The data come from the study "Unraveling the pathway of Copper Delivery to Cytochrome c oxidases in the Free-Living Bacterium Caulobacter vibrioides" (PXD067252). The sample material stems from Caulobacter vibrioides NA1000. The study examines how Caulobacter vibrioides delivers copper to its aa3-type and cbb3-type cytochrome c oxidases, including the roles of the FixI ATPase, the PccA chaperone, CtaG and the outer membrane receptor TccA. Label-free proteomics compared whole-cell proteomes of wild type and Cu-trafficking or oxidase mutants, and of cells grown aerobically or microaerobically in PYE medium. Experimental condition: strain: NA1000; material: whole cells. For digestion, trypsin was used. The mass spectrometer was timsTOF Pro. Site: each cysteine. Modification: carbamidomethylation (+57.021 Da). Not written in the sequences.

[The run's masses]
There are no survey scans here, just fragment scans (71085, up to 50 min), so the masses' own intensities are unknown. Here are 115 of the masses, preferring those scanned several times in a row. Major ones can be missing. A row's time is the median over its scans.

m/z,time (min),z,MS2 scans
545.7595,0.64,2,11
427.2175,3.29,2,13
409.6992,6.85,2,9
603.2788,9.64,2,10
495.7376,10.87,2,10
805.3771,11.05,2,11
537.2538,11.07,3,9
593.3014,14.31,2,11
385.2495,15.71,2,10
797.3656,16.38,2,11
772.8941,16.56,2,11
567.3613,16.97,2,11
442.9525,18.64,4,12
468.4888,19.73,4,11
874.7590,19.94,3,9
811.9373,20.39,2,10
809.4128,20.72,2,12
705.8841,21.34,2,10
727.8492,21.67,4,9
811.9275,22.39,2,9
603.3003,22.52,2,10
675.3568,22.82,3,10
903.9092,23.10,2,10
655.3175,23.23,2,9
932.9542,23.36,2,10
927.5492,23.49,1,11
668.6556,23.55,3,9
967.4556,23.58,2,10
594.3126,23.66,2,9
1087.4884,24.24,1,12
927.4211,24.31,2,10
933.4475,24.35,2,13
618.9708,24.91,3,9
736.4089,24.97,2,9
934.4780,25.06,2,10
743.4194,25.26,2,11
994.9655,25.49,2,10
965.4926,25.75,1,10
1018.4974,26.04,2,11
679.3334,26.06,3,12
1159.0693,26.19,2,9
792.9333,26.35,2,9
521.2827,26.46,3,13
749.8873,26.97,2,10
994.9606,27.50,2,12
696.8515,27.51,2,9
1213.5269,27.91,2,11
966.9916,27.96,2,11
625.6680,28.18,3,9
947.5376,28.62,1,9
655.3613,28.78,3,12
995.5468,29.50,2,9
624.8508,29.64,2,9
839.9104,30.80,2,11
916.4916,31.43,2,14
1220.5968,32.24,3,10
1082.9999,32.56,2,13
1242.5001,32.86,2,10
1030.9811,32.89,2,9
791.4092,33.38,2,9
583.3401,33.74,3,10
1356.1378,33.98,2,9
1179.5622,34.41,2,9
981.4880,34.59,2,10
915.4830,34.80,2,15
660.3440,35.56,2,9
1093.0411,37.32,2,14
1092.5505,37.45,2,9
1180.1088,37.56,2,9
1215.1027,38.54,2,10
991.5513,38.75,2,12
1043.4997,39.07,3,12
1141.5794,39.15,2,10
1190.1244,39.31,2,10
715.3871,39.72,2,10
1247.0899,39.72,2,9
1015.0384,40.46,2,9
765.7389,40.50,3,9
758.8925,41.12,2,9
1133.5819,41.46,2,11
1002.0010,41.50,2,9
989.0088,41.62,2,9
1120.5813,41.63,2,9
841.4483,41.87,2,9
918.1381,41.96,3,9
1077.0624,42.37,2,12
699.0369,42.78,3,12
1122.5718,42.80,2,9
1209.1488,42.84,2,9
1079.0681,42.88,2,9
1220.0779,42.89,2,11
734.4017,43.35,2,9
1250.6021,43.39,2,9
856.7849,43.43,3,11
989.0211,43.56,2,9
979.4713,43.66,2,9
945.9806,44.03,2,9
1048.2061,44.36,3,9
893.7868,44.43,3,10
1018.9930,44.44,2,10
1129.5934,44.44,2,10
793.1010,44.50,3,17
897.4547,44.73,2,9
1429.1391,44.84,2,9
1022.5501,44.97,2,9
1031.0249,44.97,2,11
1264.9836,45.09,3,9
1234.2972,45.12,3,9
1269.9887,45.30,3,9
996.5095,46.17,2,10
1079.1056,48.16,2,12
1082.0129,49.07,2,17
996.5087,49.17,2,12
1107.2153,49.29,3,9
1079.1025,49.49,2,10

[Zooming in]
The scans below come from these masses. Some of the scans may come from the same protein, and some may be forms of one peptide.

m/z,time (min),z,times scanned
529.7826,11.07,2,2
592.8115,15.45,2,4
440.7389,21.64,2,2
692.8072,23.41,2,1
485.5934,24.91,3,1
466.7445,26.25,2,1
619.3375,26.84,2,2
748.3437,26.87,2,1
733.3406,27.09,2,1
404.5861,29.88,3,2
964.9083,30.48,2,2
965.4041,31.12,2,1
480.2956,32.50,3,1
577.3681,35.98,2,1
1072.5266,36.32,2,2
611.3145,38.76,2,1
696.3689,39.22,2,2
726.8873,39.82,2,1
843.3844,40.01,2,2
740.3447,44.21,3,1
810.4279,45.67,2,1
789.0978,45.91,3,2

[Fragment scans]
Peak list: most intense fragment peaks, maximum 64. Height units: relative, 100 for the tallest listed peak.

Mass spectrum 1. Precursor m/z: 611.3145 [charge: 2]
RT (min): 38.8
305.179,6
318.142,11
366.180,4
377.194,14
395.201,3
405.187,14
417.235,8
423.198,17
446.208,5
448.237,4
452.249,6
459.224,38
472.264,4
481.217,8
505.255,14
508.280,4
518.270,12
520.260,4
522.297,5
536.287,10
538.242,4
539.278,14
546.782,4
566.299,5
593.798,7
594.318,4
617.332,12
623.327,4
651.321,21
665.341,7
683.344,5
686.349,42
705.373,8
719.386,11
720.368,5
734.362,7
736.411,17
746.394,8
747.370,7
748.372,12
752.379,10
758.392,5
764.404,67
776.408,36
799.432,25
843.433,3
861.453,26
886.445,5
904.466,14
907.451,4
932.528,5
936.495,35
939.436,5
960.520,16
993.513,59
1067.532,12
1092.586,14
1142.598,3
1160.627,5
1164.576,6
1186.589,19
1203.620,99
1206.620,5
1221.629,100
Leading candidate: EVGHIFSFGTK
ID confidence: near certain, 99%
Ions assigned:
305.18	y3
395.20	a4
405.19	b4-18
423.20	b4
452.25	y4
459.22	b8^2
518.27	b5-18
536.29	b5
539.28	y5
665.34	b6-18
683.34	b6
686.35	y6
752.38	b7-18
799.43	y7
936.50	y8
993.51	y9
1092.59	y10
1221.63	prec

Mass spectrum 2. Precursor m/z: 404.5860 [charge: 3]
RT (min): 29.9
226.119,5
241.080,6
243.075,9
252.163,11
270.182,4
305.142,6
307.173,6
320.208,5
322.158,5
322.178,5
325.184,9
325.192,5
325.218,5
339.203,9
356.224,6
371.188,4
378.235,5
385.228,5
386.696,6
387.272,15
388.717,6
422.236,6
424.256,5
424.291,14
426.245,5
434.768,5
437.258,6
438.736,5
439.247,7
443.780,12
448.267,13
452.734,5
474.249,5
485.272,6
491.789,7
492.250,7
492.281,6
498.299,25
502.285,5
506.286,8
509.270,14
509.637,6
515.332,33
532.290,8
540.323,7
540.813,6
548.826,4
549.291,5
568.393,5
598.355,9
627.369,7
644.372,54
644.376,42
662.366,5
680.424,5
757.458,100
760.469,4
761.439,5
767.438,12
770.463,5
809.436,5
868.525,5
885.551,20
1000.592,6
Leading candidate: VLNKIEQIVR
ID confidence: near certain, 99%
Ions assigned:
387.27	y3
434.77	y7-17^2
485.27	int. NKIE
491.79	y8-17^2
498.30	y4-17
515.33	y4
644.37	y5
757.46	y6
868.53	y7-17
885.55	y7

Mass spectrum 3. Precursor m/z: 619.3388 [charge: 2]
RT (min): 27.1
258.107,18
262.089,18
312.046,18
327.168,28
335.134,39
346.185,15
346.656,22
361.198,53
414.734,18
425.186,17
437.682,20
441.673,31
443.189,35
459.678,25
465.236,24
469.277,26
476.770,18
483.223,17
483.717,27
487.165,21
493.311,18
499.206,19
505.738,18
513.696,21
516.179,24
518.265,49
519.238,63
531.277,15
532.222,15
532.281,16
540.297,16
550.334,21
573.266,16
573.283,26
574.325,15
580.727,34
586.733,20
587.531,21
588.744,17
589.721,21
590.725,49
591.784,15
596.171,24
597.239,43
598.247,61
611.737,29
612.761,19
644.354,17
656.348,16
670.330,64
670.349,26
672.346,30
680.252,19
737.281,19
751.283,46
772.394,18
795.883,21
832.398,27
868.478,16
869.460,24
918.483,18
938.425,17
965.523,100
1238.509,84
Leading candidate: GSKPVVPPDWR
ID confidence: near certain, 99%
Ions assigned:
361.20	y2
469.28	b5
532.28	b10^2
550.33	b6-18
573.28	y4
670.33	y5
868.48	y7
965.52	y8

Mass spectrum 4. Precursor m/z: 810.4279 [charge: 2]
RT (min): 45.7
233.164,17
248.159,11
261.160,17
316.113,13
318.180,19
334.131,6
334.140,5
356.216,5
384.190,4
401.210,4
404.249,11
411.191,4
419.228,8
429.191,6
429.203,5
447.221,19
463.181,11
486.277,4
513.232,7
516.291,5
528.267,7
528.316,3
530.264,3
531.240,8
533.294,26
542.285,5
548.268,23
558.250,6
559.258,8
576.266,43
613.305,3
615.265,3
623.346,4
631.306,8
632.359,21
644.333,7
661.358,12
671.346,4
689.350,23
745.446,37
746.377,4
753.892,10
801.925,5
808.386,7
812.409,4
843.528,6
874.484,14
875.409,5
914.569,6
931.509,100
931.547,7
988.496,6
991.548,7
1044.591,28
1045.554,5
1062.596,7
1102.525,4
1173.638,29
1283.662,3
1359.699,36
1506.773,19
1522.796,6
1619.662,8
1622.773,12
Leading candidate: LFGEEIGELVEGVTK
ID confidence: near certain, 99%
Ions assigned:
233.16	a2
248.16	y2
261.16	b2
316.11	int. GEE
318.18	b3
334.14	int. FGE
404.25	y4
419.23	a4
447.22	b4
463.18	int. FGEE
533.29	y5
548.27	a5
558.25	b5-18
576.27	b5
632.36	y6
661.36	a6
671.35	b6-18
689.35	b6
745.45	y7
746.38	b7
753.89	y14^2
801.93	prec-17^2
874.48	y8
875.41	b8
931.51	y9
988.50	b9
1044.59	y10
1173.64	y11
1359.70	y13
1506.77	y14

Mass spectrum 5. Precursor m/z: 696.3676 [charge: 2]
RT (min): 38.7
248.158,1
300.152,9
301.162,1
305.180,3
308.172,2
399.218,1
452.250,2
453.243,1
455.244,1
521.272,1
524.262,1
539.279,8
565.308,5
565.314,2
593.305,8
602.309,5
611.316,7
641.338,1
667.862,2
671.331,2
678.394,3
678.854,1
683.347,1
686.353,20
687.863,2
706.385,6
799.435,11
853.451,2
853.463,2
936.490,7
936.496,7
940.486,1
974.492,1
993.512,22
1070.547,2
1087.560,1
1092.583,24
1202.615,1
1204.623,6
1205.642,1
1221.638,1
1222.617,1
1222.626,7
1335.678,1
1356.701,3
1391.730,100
Against scan 1, this peptide measures about 170.11 Da heavier. Shared peaks include that scan's y3, y4, y5, y6, y7, y8, y9 and y10. Moved by the same mass: that scan's b4 to 593.31 (b6 here), b5 to 706.39 (b7 here), b6 to 853.45 (b8 here).
Leading candidate: GIEVGHIFSFGTK
ID confidence: near certain, 99%
Ions assigned:
248.16	y2
300.15	b3
305.18	y3
308.17	int. GHI
399.22	b4
452.25	y4
521.27	y5-18
539.28	y5
565.31	a6
593.31	b6
602.31	y11-18^2
611.32	y11^2
667.86	y12^2
678.39	a7
686.35	y6
687.86	prec-17^2
706.39	b7
799.44	y7
853.45	b8
936.50	y8
940.49	b9
993.51	y9
1087.56	b10
1092.58	y10
1204.62	y11-17
1221.64	y11
1391.73	prec

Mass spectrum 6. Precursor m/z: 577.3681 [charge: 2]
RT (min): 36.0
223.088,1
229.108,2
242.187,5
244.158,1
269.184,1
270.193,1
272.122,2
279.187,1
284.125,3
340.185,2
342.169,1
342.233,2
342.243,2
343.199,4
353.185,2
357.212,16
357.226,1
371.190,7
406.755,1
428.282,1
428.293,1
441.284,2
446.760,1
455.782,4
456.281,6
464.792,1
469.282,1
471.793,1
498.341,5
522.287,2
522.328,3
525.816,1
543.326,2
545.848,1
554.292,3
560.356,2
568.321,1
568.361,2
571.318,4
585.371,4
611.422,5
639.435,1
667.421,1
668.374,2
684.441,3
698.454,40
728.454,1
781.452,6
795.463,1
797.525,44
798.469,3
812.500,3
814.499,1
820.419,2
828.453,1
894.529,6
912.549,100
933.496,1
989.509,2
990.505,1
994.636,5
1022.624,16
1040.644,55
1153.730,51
Leading candidate: LKDVSLRPIL
ID confidence: near certain, 99%
Ions assigned:
242.19	b2
270.19	int. LR
340.19	b3-17
342.24	y3
343.20	int. KDV
357.21	b3
357.23	int. SLR
406.76	b7^2
446.76	b8-17^2
456.28	b4
498.34	y4
568.36	prec-18^2
611.42	y5
698.45	y6
795.46	b7-17
797.53	y7
812.50	b7
894.53	y8-18
912.55	y8
994.64	a9
1022.62	b9
1040.64	y9
1153.73	prec

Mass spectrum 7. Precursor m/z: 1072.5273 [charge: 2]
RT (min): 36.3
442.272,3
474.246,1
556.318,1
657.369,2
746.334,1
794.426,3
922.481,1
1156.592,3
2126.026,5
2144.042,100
Leading candidate: ICTELEELSFQHTNPVAR
ID confidence: very likely, 90%
Ions assigned:
442.27	y4
556.32	y5
657.37	y6
746.33	b6
794.43	y7
922.48	y8
1156.59	y10
2144.04	prec

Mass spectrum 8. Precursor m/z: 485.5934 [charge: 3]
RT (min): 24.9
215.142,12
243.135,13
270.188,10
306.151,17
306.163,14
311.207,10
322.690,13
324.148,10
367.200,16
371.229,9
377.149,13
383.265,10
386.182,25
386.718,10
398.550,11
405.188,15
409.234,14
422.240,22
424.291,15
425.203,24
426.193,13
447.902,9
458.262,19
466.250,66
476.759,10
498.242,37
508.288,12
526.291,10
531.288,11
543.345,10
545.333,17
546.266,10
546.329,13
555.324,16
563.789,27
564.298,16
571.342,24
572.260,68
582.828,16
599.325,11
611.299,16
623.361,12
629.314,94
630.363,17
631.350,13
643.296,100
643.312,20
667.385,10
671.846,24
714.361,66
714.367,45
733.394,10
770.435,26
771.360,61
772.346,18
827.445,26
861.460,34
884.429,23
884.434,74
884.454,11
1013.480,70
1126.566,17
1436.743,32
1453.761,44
Leading candidate: LSKLELQAEHMR
ID confidence: very likely, 90%
Ions assigned:
306.16	y2
311.21	b3-18
371.23	int. KLE
386.18	y6^2
424.29	b4-18
426.19	y3-17
447.90	y11^3
458.26	int. SKLE
498.24	y8-18^2
563.79	y9^2
571.34	b5
572.26	y4
643.30	y5
771.36	y6
884.43	y7
1013.48	y8
1126.57	y9
Further peaks fit a co-eluting peptide: LRPMTDIYGHPR (3+, m/z 485.92): y4 466.25, y5 629.31, b6 714.36, b7 827.45

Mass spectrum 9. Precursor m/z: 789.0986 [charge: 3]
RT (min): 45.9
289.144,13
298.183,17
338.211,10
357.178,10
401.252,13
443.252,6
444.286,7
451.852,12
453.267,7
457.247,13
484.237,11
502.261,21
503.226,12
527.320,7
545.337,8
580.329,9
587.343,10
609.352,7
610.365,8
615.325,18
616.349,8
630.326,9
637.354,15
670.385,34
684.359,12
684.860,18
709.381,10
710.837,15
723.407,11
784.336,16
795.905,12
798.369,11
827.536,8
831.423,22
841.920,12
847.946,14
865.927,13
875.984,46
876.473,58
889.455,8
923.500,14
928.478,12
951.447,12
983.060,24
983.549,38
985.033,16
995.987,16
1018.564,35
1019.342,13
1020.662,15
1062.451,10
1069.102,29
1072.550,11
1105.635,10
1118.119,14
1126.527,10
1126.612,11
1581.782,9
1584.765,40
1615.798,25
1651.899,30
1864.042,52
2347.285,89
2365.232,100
Leading candidate: LDTATIVTALLHDVIEDTPVTK
ID confidence: very likely, 90%
Ions assigned:
444.29	y4
484.24	b5-18
502.26	b5
527.32	y5-18
545.34	y5
587.34	a6
615.33	b6
616.35	b12-18^2
723.41	b14-18^2
875.98	y16^2
983.06	y18^2
983.55	y9-18
1018.56	y19^2
1069.10	y20^2
1118.12	y21-17^2
1126.61	y21^2
1651.90	y15
1864.04	y17

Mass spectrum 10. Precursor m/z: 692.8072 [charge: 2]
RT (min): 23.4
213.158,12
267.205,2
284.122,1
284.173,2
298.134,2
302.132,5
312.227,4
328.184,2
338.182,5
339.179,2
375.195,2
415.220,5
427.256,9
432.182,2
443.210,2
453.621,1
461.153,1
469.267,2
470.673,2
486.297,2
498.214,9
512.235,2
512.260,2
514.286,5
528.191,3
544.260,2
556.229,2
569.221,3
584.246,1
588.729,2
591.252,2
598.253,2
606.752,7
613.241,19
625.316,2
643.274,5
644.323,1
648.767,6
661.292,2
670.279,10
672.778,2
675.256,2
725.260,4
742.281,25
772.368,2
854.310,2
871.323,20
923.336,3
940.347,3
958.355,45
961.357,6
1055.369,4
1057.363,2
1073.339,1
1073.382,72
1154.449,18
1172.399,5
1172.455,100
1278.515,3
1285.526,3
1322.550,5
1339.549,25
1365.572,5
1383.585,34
Leading candidate: VIVDSEEDCYR
ID confidence: near certain, 99%
Ions assigned:
213.16	b2
284.12	int. VDS-18
302.13	int. VDS
312.23	b3
328.18	int. IVD
338.18	y2
415.22	int. IVDS
427.26	b4
461.15	int. DSEE
470.67	y7-18^2
498.21	y3
514.29	b5
528.19	y8-18^2
613.24	y4
625.32	b6-18
643.27	y10^2
725.26	y5-17
742.28	y5
772.37	b7
854.31	y6-17
871.32	y6
940.35	y7-18
958.36	y7
1055.37	y8-18
1073.38	y8
1154.45	y9-18
1172.46	y9
1285.53	y10

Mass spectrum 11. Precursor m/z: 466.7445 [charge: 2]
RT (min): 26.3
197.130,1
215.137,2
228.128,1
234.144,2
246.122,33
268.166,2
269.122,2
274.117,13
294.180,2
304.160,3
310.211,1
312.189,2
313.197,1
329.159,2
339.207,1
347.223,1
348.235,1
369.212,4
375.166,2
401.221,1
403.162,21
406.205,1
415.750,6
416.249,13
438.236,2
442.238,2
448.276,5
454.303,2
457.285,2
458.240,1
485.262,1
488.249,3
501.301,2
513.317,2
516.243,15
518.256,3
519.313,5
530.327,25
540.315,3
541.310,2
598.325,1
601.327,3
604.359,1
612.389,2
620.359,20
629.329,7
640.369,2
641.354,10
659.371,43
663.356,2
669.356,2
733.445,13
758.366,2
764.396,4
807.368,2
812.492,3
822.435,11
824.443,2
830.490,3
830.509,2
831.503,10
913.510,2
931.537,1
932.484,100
Leading candidate: no peptide assigned

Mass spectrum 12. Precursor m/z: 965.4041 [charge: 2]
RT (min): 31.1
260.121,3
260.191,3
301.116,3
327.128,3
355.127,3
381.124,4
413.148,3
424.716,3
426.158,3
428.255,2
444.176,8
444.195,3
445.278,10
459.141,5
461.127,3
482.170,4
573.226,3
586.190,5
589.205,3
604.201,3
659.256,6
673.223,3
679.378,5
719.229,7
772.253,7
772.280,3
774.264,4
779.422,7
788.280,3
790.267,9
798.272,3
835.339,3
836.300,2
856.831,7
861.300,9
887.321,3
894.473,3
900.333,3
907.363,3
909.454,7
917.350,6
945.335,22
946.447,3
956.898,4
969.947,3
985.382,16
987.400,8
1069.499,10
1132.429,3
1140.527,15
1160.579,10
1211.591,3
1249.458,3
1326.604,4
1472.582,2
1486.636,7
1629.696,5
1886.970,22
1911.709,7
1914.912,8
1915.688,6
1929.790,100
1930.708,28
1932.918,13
Leading candidate: Q[Deamidated]GDAACDAACETAYNALK
ID confidence: likely, 65%
Ions assigned:
355.13	b4-18
426.16	b5-18
428.26	y4-17
444.18	b5
445.28	y4
586.19	b6-18
604.20	b6
679.38	y6
719.23	b7
772.25	b8-18
790.27	b8
861.30	b9
909.45	y8
956.90	prec-17^2
1069.50	y9
1140.53	y10
1211.59	y11
1326.60	y12
1486.64	y13
1929.79	prec

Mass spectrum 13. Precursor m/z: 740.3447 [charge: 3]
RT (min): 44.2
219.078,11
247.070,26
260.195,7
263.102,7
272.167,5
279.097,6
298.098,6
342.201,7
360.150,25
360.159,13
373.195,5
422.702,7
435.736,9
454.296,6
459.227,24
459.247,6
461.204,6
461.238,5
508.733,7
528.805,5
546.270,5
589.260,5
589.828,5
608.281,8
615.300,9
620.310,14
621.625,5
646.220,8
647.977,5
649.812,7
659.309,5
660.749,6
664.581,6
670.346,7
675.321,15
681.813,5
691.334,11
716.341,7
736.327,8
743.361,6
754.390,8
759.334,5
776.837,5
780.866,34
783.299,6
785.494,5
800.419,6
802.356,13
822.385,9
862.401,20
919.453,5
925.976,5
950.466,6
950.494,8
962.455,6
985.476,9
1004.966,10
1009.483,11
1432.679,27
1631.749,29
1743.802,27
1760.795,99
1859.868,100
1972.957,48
Leading candidate: DMLVEAEPDIFHFTDHFR
ID confidence: near certain, 99%
Ions assigned:
219.08	a2
247.07	b2
342.20	int. LVE
360.16	b3
459.23	b4
459.25	y3
659.31	b6
675.32	y5
716.34	y11^2
780.87	y12^2
822.39	y6
1631.75	y13
1760.80	b15
1859.87	y15
1972.96	y16

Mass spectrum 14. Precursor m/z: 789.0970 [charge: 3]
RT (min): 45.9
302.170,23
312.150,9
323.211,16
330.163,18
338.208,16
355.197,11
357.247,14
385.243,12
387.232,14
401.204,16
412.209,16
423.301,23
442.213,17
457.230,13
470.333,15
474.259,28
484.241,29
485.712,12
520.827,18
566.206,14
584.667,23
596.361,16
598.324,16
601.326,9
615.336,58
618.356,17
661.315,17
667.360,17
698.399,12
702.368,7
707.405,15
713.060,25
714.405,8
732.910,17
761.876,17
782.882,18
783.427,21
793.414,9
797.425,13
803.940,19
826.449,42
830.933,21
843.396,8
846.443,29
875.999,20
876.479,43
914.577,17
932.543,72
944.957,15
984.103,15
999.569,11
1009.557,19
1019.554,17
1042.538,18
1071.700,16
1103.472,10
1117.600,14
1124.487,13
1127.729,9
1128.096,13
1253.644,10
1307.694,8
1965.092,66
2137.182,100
Leading candidate: LDTATIVTALLHDVIEDTPVTK
ID confidence: very likely, 90%
Ions assigned:
302.17	a3
330.16	b3
385.24	int. ATIV
401.20	b4
457.23	int. DVIE
484.24	b5-18
615.34	b6
714.41	b7
783.43	prec-17^3
826.45	y15^2
876.00	y16^2
999.57	b10
1009.56	y19-18^2
1117.60	y21-18^2
1253.64	y11
1965.09	y18
2137.18	y20

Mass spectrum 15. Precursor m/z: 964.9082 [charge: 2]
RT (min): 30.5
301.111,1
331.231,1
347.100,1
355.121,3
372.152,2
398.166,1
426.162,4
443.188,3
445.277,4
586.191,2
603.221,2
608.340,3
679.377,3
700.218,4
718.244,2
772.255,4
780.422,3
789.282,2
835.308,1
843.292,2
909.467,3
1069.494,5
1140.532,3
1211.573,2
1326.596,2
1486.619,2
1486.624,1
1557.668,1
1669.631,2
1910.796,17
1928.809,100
Leading candidate: QGDAACDAACETAYNALK
ID confidence: near certain, 99%
Ions assigned:
301.11	b3
331.23	y3
347.10	int. ACD
355.12	b4-17
372.15	b4
426.16	b5-17
443.19	b5
445.28	y4
586.19	b6-17
603.22	b6
608.34	y5
679.38	y6
718.24	b7
772.26	b8-17
780.42	y7
789.28	b8
843.29	b9-17
909.47	y8
1069.49	y9
1140.53	y10
1211.57	y11
1326.60	y12
1486.62	y13
1557.67	y14
1669.63	b16
1928.81	prec

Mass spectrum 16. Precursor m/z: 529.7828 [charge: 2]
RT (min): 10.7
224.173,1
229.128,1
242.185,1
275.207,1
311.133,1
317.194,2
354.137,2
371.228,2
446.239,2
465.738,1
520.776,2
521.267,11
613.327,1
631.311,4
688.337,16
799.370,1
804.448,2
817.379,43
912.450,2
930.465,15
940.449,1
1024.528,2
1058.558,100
Leading candidate: KIEGGQEAAR
ID confidence: near certain, 99%
Ions assigned:
224.17	b2-18
229.13	y2-17
242.19	b2
317.19	y3
371.23	b3
446.24	y4
465.74	y9^2
520.78	prec-18^2
521.27	prec-17^2
613.33	b6
631.31	y6
688.34	y7
799.37	y8-18
817.38	y8
912.45	y9-18
930.47	y9
1058.56	prec

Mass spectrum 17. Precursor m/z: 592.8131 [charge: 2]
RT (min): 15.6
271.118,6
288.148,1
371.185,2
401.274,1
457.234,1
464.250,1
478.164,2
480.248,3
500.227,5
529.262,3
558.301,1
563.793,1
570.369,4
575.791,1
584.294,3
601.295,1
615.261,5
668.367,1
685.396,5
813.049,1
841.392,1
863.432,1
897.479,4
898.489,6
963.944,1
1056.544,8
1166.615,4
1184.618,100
Leading candidate: MRPDDVARPK
ID confidence: very likely, 90%
Ions assigned:
271.12	b2-17
288.15	b2
500.23	b4
570.37	y5
584.29	prec-17^2
615.26	b5
668.37	y6-17
685.40	y6
897.48	y8
1184.62	prec

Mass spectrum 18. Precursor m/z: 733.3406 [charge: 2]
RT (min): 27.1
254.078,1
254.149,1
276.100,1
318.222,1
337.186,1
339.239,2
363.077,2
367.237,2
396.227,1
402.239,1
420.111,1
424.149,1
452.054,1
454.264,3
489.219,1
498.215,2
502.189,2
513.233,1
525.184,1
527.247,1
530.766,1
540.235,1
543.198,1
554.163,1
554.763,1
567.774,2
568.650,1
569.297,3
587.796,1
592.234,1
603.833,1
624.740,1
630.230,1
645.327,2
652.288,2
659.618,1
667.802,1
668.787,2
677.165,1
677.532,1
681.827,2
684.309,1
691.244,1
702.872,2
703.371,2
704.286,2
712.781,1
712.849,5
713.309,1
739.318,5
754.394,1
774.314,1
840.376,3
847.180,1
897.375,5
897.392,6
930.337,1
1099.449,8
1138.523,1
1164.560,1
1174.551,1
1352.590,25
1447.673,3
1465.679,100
Leading candidate: LPGVSDGTSYGRPC
ID confidence: near certain, 99%
Ions assigned:
254.15	int. PGV
276.10	y2
339.24	a4
367.24	b4
454.26	b5
489.22	y4
513.23	int. PGVSDG
569.30	b6
652.29	y5
667.80	y13-18^2
739.32	y6
840.38	y7
897.39	y8
1099.45	y10
1352.59	y13
1465.68	prec

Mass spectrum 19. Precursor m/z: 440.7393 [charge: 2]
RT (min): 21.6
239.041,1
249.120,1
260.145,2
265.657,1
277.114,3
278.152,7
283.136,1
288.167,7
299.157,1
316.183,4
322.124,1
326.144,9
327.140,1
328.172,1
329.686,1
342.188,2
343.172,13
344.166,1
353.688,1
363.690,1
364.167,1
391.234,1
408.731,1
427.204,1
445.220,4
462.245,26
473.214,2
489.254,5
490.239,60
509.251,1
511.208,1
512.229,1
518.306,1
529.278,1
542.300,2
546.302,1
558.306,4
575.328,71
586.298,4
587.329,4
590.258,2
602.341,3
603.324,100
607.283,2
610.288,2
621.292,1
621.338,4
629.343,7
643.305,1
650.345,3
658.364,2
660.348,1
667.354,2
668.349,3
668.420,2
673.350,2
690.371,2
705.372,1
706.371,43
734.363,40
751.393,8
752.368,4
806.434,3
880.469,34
Leading candidate: GREFLMK
ID confidence: near certain, 98%
Ions assigned:
278.15	y2
326.14	b3-17
343.17	b3
391.23	y3
462.25	a4
473.21	b4-17
490.24	b4
546.30	int. REFL
575.33	a5
586.30	b5-17
603.32	b5
667.35	y5
706.37	a6
734.36	b6
880.47	prec

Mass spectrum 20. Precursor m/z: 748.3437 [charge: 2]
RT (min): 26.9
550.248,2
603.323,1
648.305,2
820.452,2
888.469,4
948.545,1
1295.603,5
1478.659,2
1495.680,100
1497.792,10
Leading candidate: AEYEDREELWR
ID confidence: very likely, 90%
Ions assigned:
603.32	y4
648.31	y9^2
888.47	y6
1295.60	y9
1495.68	prec

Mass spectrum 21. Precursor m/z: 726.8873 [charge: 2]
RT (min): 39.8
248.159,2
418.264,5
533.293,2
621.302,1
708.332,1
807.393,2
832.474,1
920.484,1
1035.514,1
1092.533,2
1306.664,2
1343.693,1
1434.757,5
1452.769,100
Leading candidate: HT[Dehydrated]ASLESVLDGLTK
ID confidence: toss-up, 40%
Also possible: HTAS[Dehydrated]LESVLDGLTK (long shot, 30%); HTASLE[Dehydrated]SVLDGLTK (long shot, 15%)
Too few site-determining ions to place the modification firmly.
Ions assigned (best match):
248.16	y2
418.26	y4
533.29	y5
621.30	b6
708.33	b7
807.39	b8
832.47	y8
920.48	b9
1035.51	b10
1092.53	b11
1306.66	b13
1452.77	prec

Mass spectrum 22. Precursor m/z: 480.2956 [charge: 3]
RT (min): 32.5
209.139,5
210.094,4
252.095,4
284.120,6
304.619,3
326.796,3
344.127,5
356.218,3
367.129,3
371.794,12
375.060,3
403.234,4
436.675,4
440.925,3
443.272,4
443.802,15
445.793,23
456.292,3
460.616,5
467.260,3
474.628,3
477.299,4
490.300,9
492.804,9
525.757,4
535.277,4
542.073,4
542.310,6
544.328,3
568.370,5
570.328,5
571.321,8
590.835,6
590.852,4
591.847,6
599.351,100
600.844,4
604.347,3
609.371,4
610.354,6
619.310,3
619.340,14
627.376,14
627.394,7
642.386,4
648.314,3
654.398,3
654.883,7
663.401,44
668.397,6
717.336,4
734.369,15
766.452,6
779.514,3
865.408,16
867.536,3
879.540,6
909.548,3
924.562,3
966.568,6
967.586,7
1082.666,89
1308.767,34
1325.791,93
Against scan 6, this peptide measures about 285.14 Da heavier. Moved by the same mass: scan 6's y3 to 627.38 (y5 here), y7 to 1082.67 (y9 here), y9 to 1325.79 (y11 here).
Leading candidate: LKDVSLRPILER
ID confidence: near certain, 99%
Ions assigned:
356.22	int. ILE
456.29	int. VSLR
474.63	prec-17^3
568.37	b10^2
590.84	y10-17^2
599.35	y10^2
609.37	y5-18
610.35	y5-17
627.38	y5
654.40	y11-18^2
654.88	y11-17^2
663.40	y11^2
766.45	y6-17
879.54	y7-17
909.55	b8
966.57	y8-17
1082.67	y9
1308.77	y11-17
1325.79	y11

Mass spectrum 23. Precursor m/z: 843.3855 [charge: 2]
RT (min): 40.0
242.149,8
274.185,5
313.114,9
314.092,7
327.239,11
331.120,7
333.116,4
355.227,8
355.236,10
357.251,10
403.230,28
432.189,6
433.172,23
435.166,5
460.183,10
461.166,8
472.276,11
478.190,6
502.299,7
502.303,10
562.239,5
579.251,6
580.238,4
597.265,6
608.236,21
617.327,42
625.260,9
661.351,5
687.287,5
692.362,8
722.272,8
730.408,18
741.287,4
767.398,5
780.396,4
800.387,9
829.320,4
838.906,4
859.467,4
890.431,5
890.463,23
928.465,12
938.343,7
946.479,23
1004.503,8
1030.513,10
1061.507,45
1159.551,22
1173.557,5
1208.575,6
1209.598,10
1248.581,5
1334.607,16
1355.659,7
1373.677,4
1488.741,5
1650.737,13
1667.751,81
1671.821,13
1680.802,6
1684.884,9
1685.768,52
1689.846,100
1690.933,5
Leading candidate: QSDFFDTDIDVEVR
ID confidence: near certain, 99%
Ions assigned:
274.19	y2
313.11	b3-18
314.09	b3-17
331.12	b3
403.23	y3
460.18	b4-18
461.17	b4-17
478.19	b4
502.30	y4
597.27	a5
608.24	b5-17
617.33	y5
625.26	b5
722.27	b6-18
730.41	y6
928.47	y8-18
938.34	b8-18
946.48	y8
1061.51	y9
1208.58	y10
1355.66	y11
1685.77	prec

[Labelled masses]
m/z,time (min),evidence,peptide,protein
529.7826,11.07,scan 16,KIEGGQEAAR,spoT
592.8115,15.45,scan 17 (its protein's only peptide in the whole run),MRPDDVARPK,"Transporter, major facilitator superfamily (A0A0H3C9P4) (rests on one peptide)"
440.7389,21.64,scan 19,GREFLMK,proS
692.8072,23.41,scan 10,VIVDSEEDCYR,spoT
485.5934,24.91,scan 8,LSKLELQAEHMR,spoT
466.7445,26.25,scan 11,unassigned,-
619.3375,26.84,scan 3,GSKPVVPPDWR,spoT
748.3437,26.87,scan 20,AEYEDREELWR,spoT
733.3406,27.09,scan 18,LPGVSDGTSYGRPC,MmcQ/YjbR family DNA-binding protein (A0A0H3CBU8)
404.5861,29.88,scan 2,VLNKIEQIVR,proS
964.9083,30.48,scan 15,QGDAACDAACETAYNALK,proS
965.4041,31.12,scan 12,Q[Deamidated]GDAACDAACETAYNALK (uncertain),"proS, if the peptide is right"
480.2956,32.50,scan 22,LKDVSLRPILER,spoT
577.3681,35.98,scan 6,LKDVSLRPIL,spoT
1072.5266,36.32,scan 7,ICTELEELSFQHTNPVAR,spoT
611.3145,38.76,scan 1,EVGHIFSFGTK,proS
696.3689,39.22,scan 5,GIEVGHIFSFGTK,proS
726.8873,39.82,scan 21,HT[Dehydrated]ASLESVLDGLTK (site uncertain),proS
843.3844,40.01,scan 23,QSDFFDTDIDVEVR,spoT
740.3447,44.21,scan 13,DMLVEAEPDIFHFTDHFR,MmcQ/YjbR family DNA-binding protein (A0A0H3CBU8)
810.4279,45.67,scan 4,LFGEEIGELVEGVTK,spoT
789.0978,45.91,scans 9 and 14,LDTATIVTALLHDVIEDTPVTK,spoT

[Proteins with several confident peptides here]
- Scans 1, 2, 5, 15, 19 and 21: 6 peptides of Proline--tRNA ligase (proS, B8GWT1). These scans cover residues 49-58, 152-158, 280-292, 355-372 and 426-439 of its 443 residues. Scan 12 may belong here too.
- Scans 3, 4, 6, 7, 8, 9, 10, 14, 16, 20, 22 and 23: 11 peptides of GTP pyrophosphokinase rsh (spoT, A0A0H3C9W6). These scans cover residues 80-101, 107-133, 198-215, 285-295, 474-484, 527-538, 582-591, 641-651 and 703-716 of its 742 residues.
- Scans 13 and 18: 2 peptides of MmcQ/YjbR family DNA-binding protein (CCNA_03539, A0A0H3CBU8). These scans cover residues 15-28 and 57-74 of its 120 residues.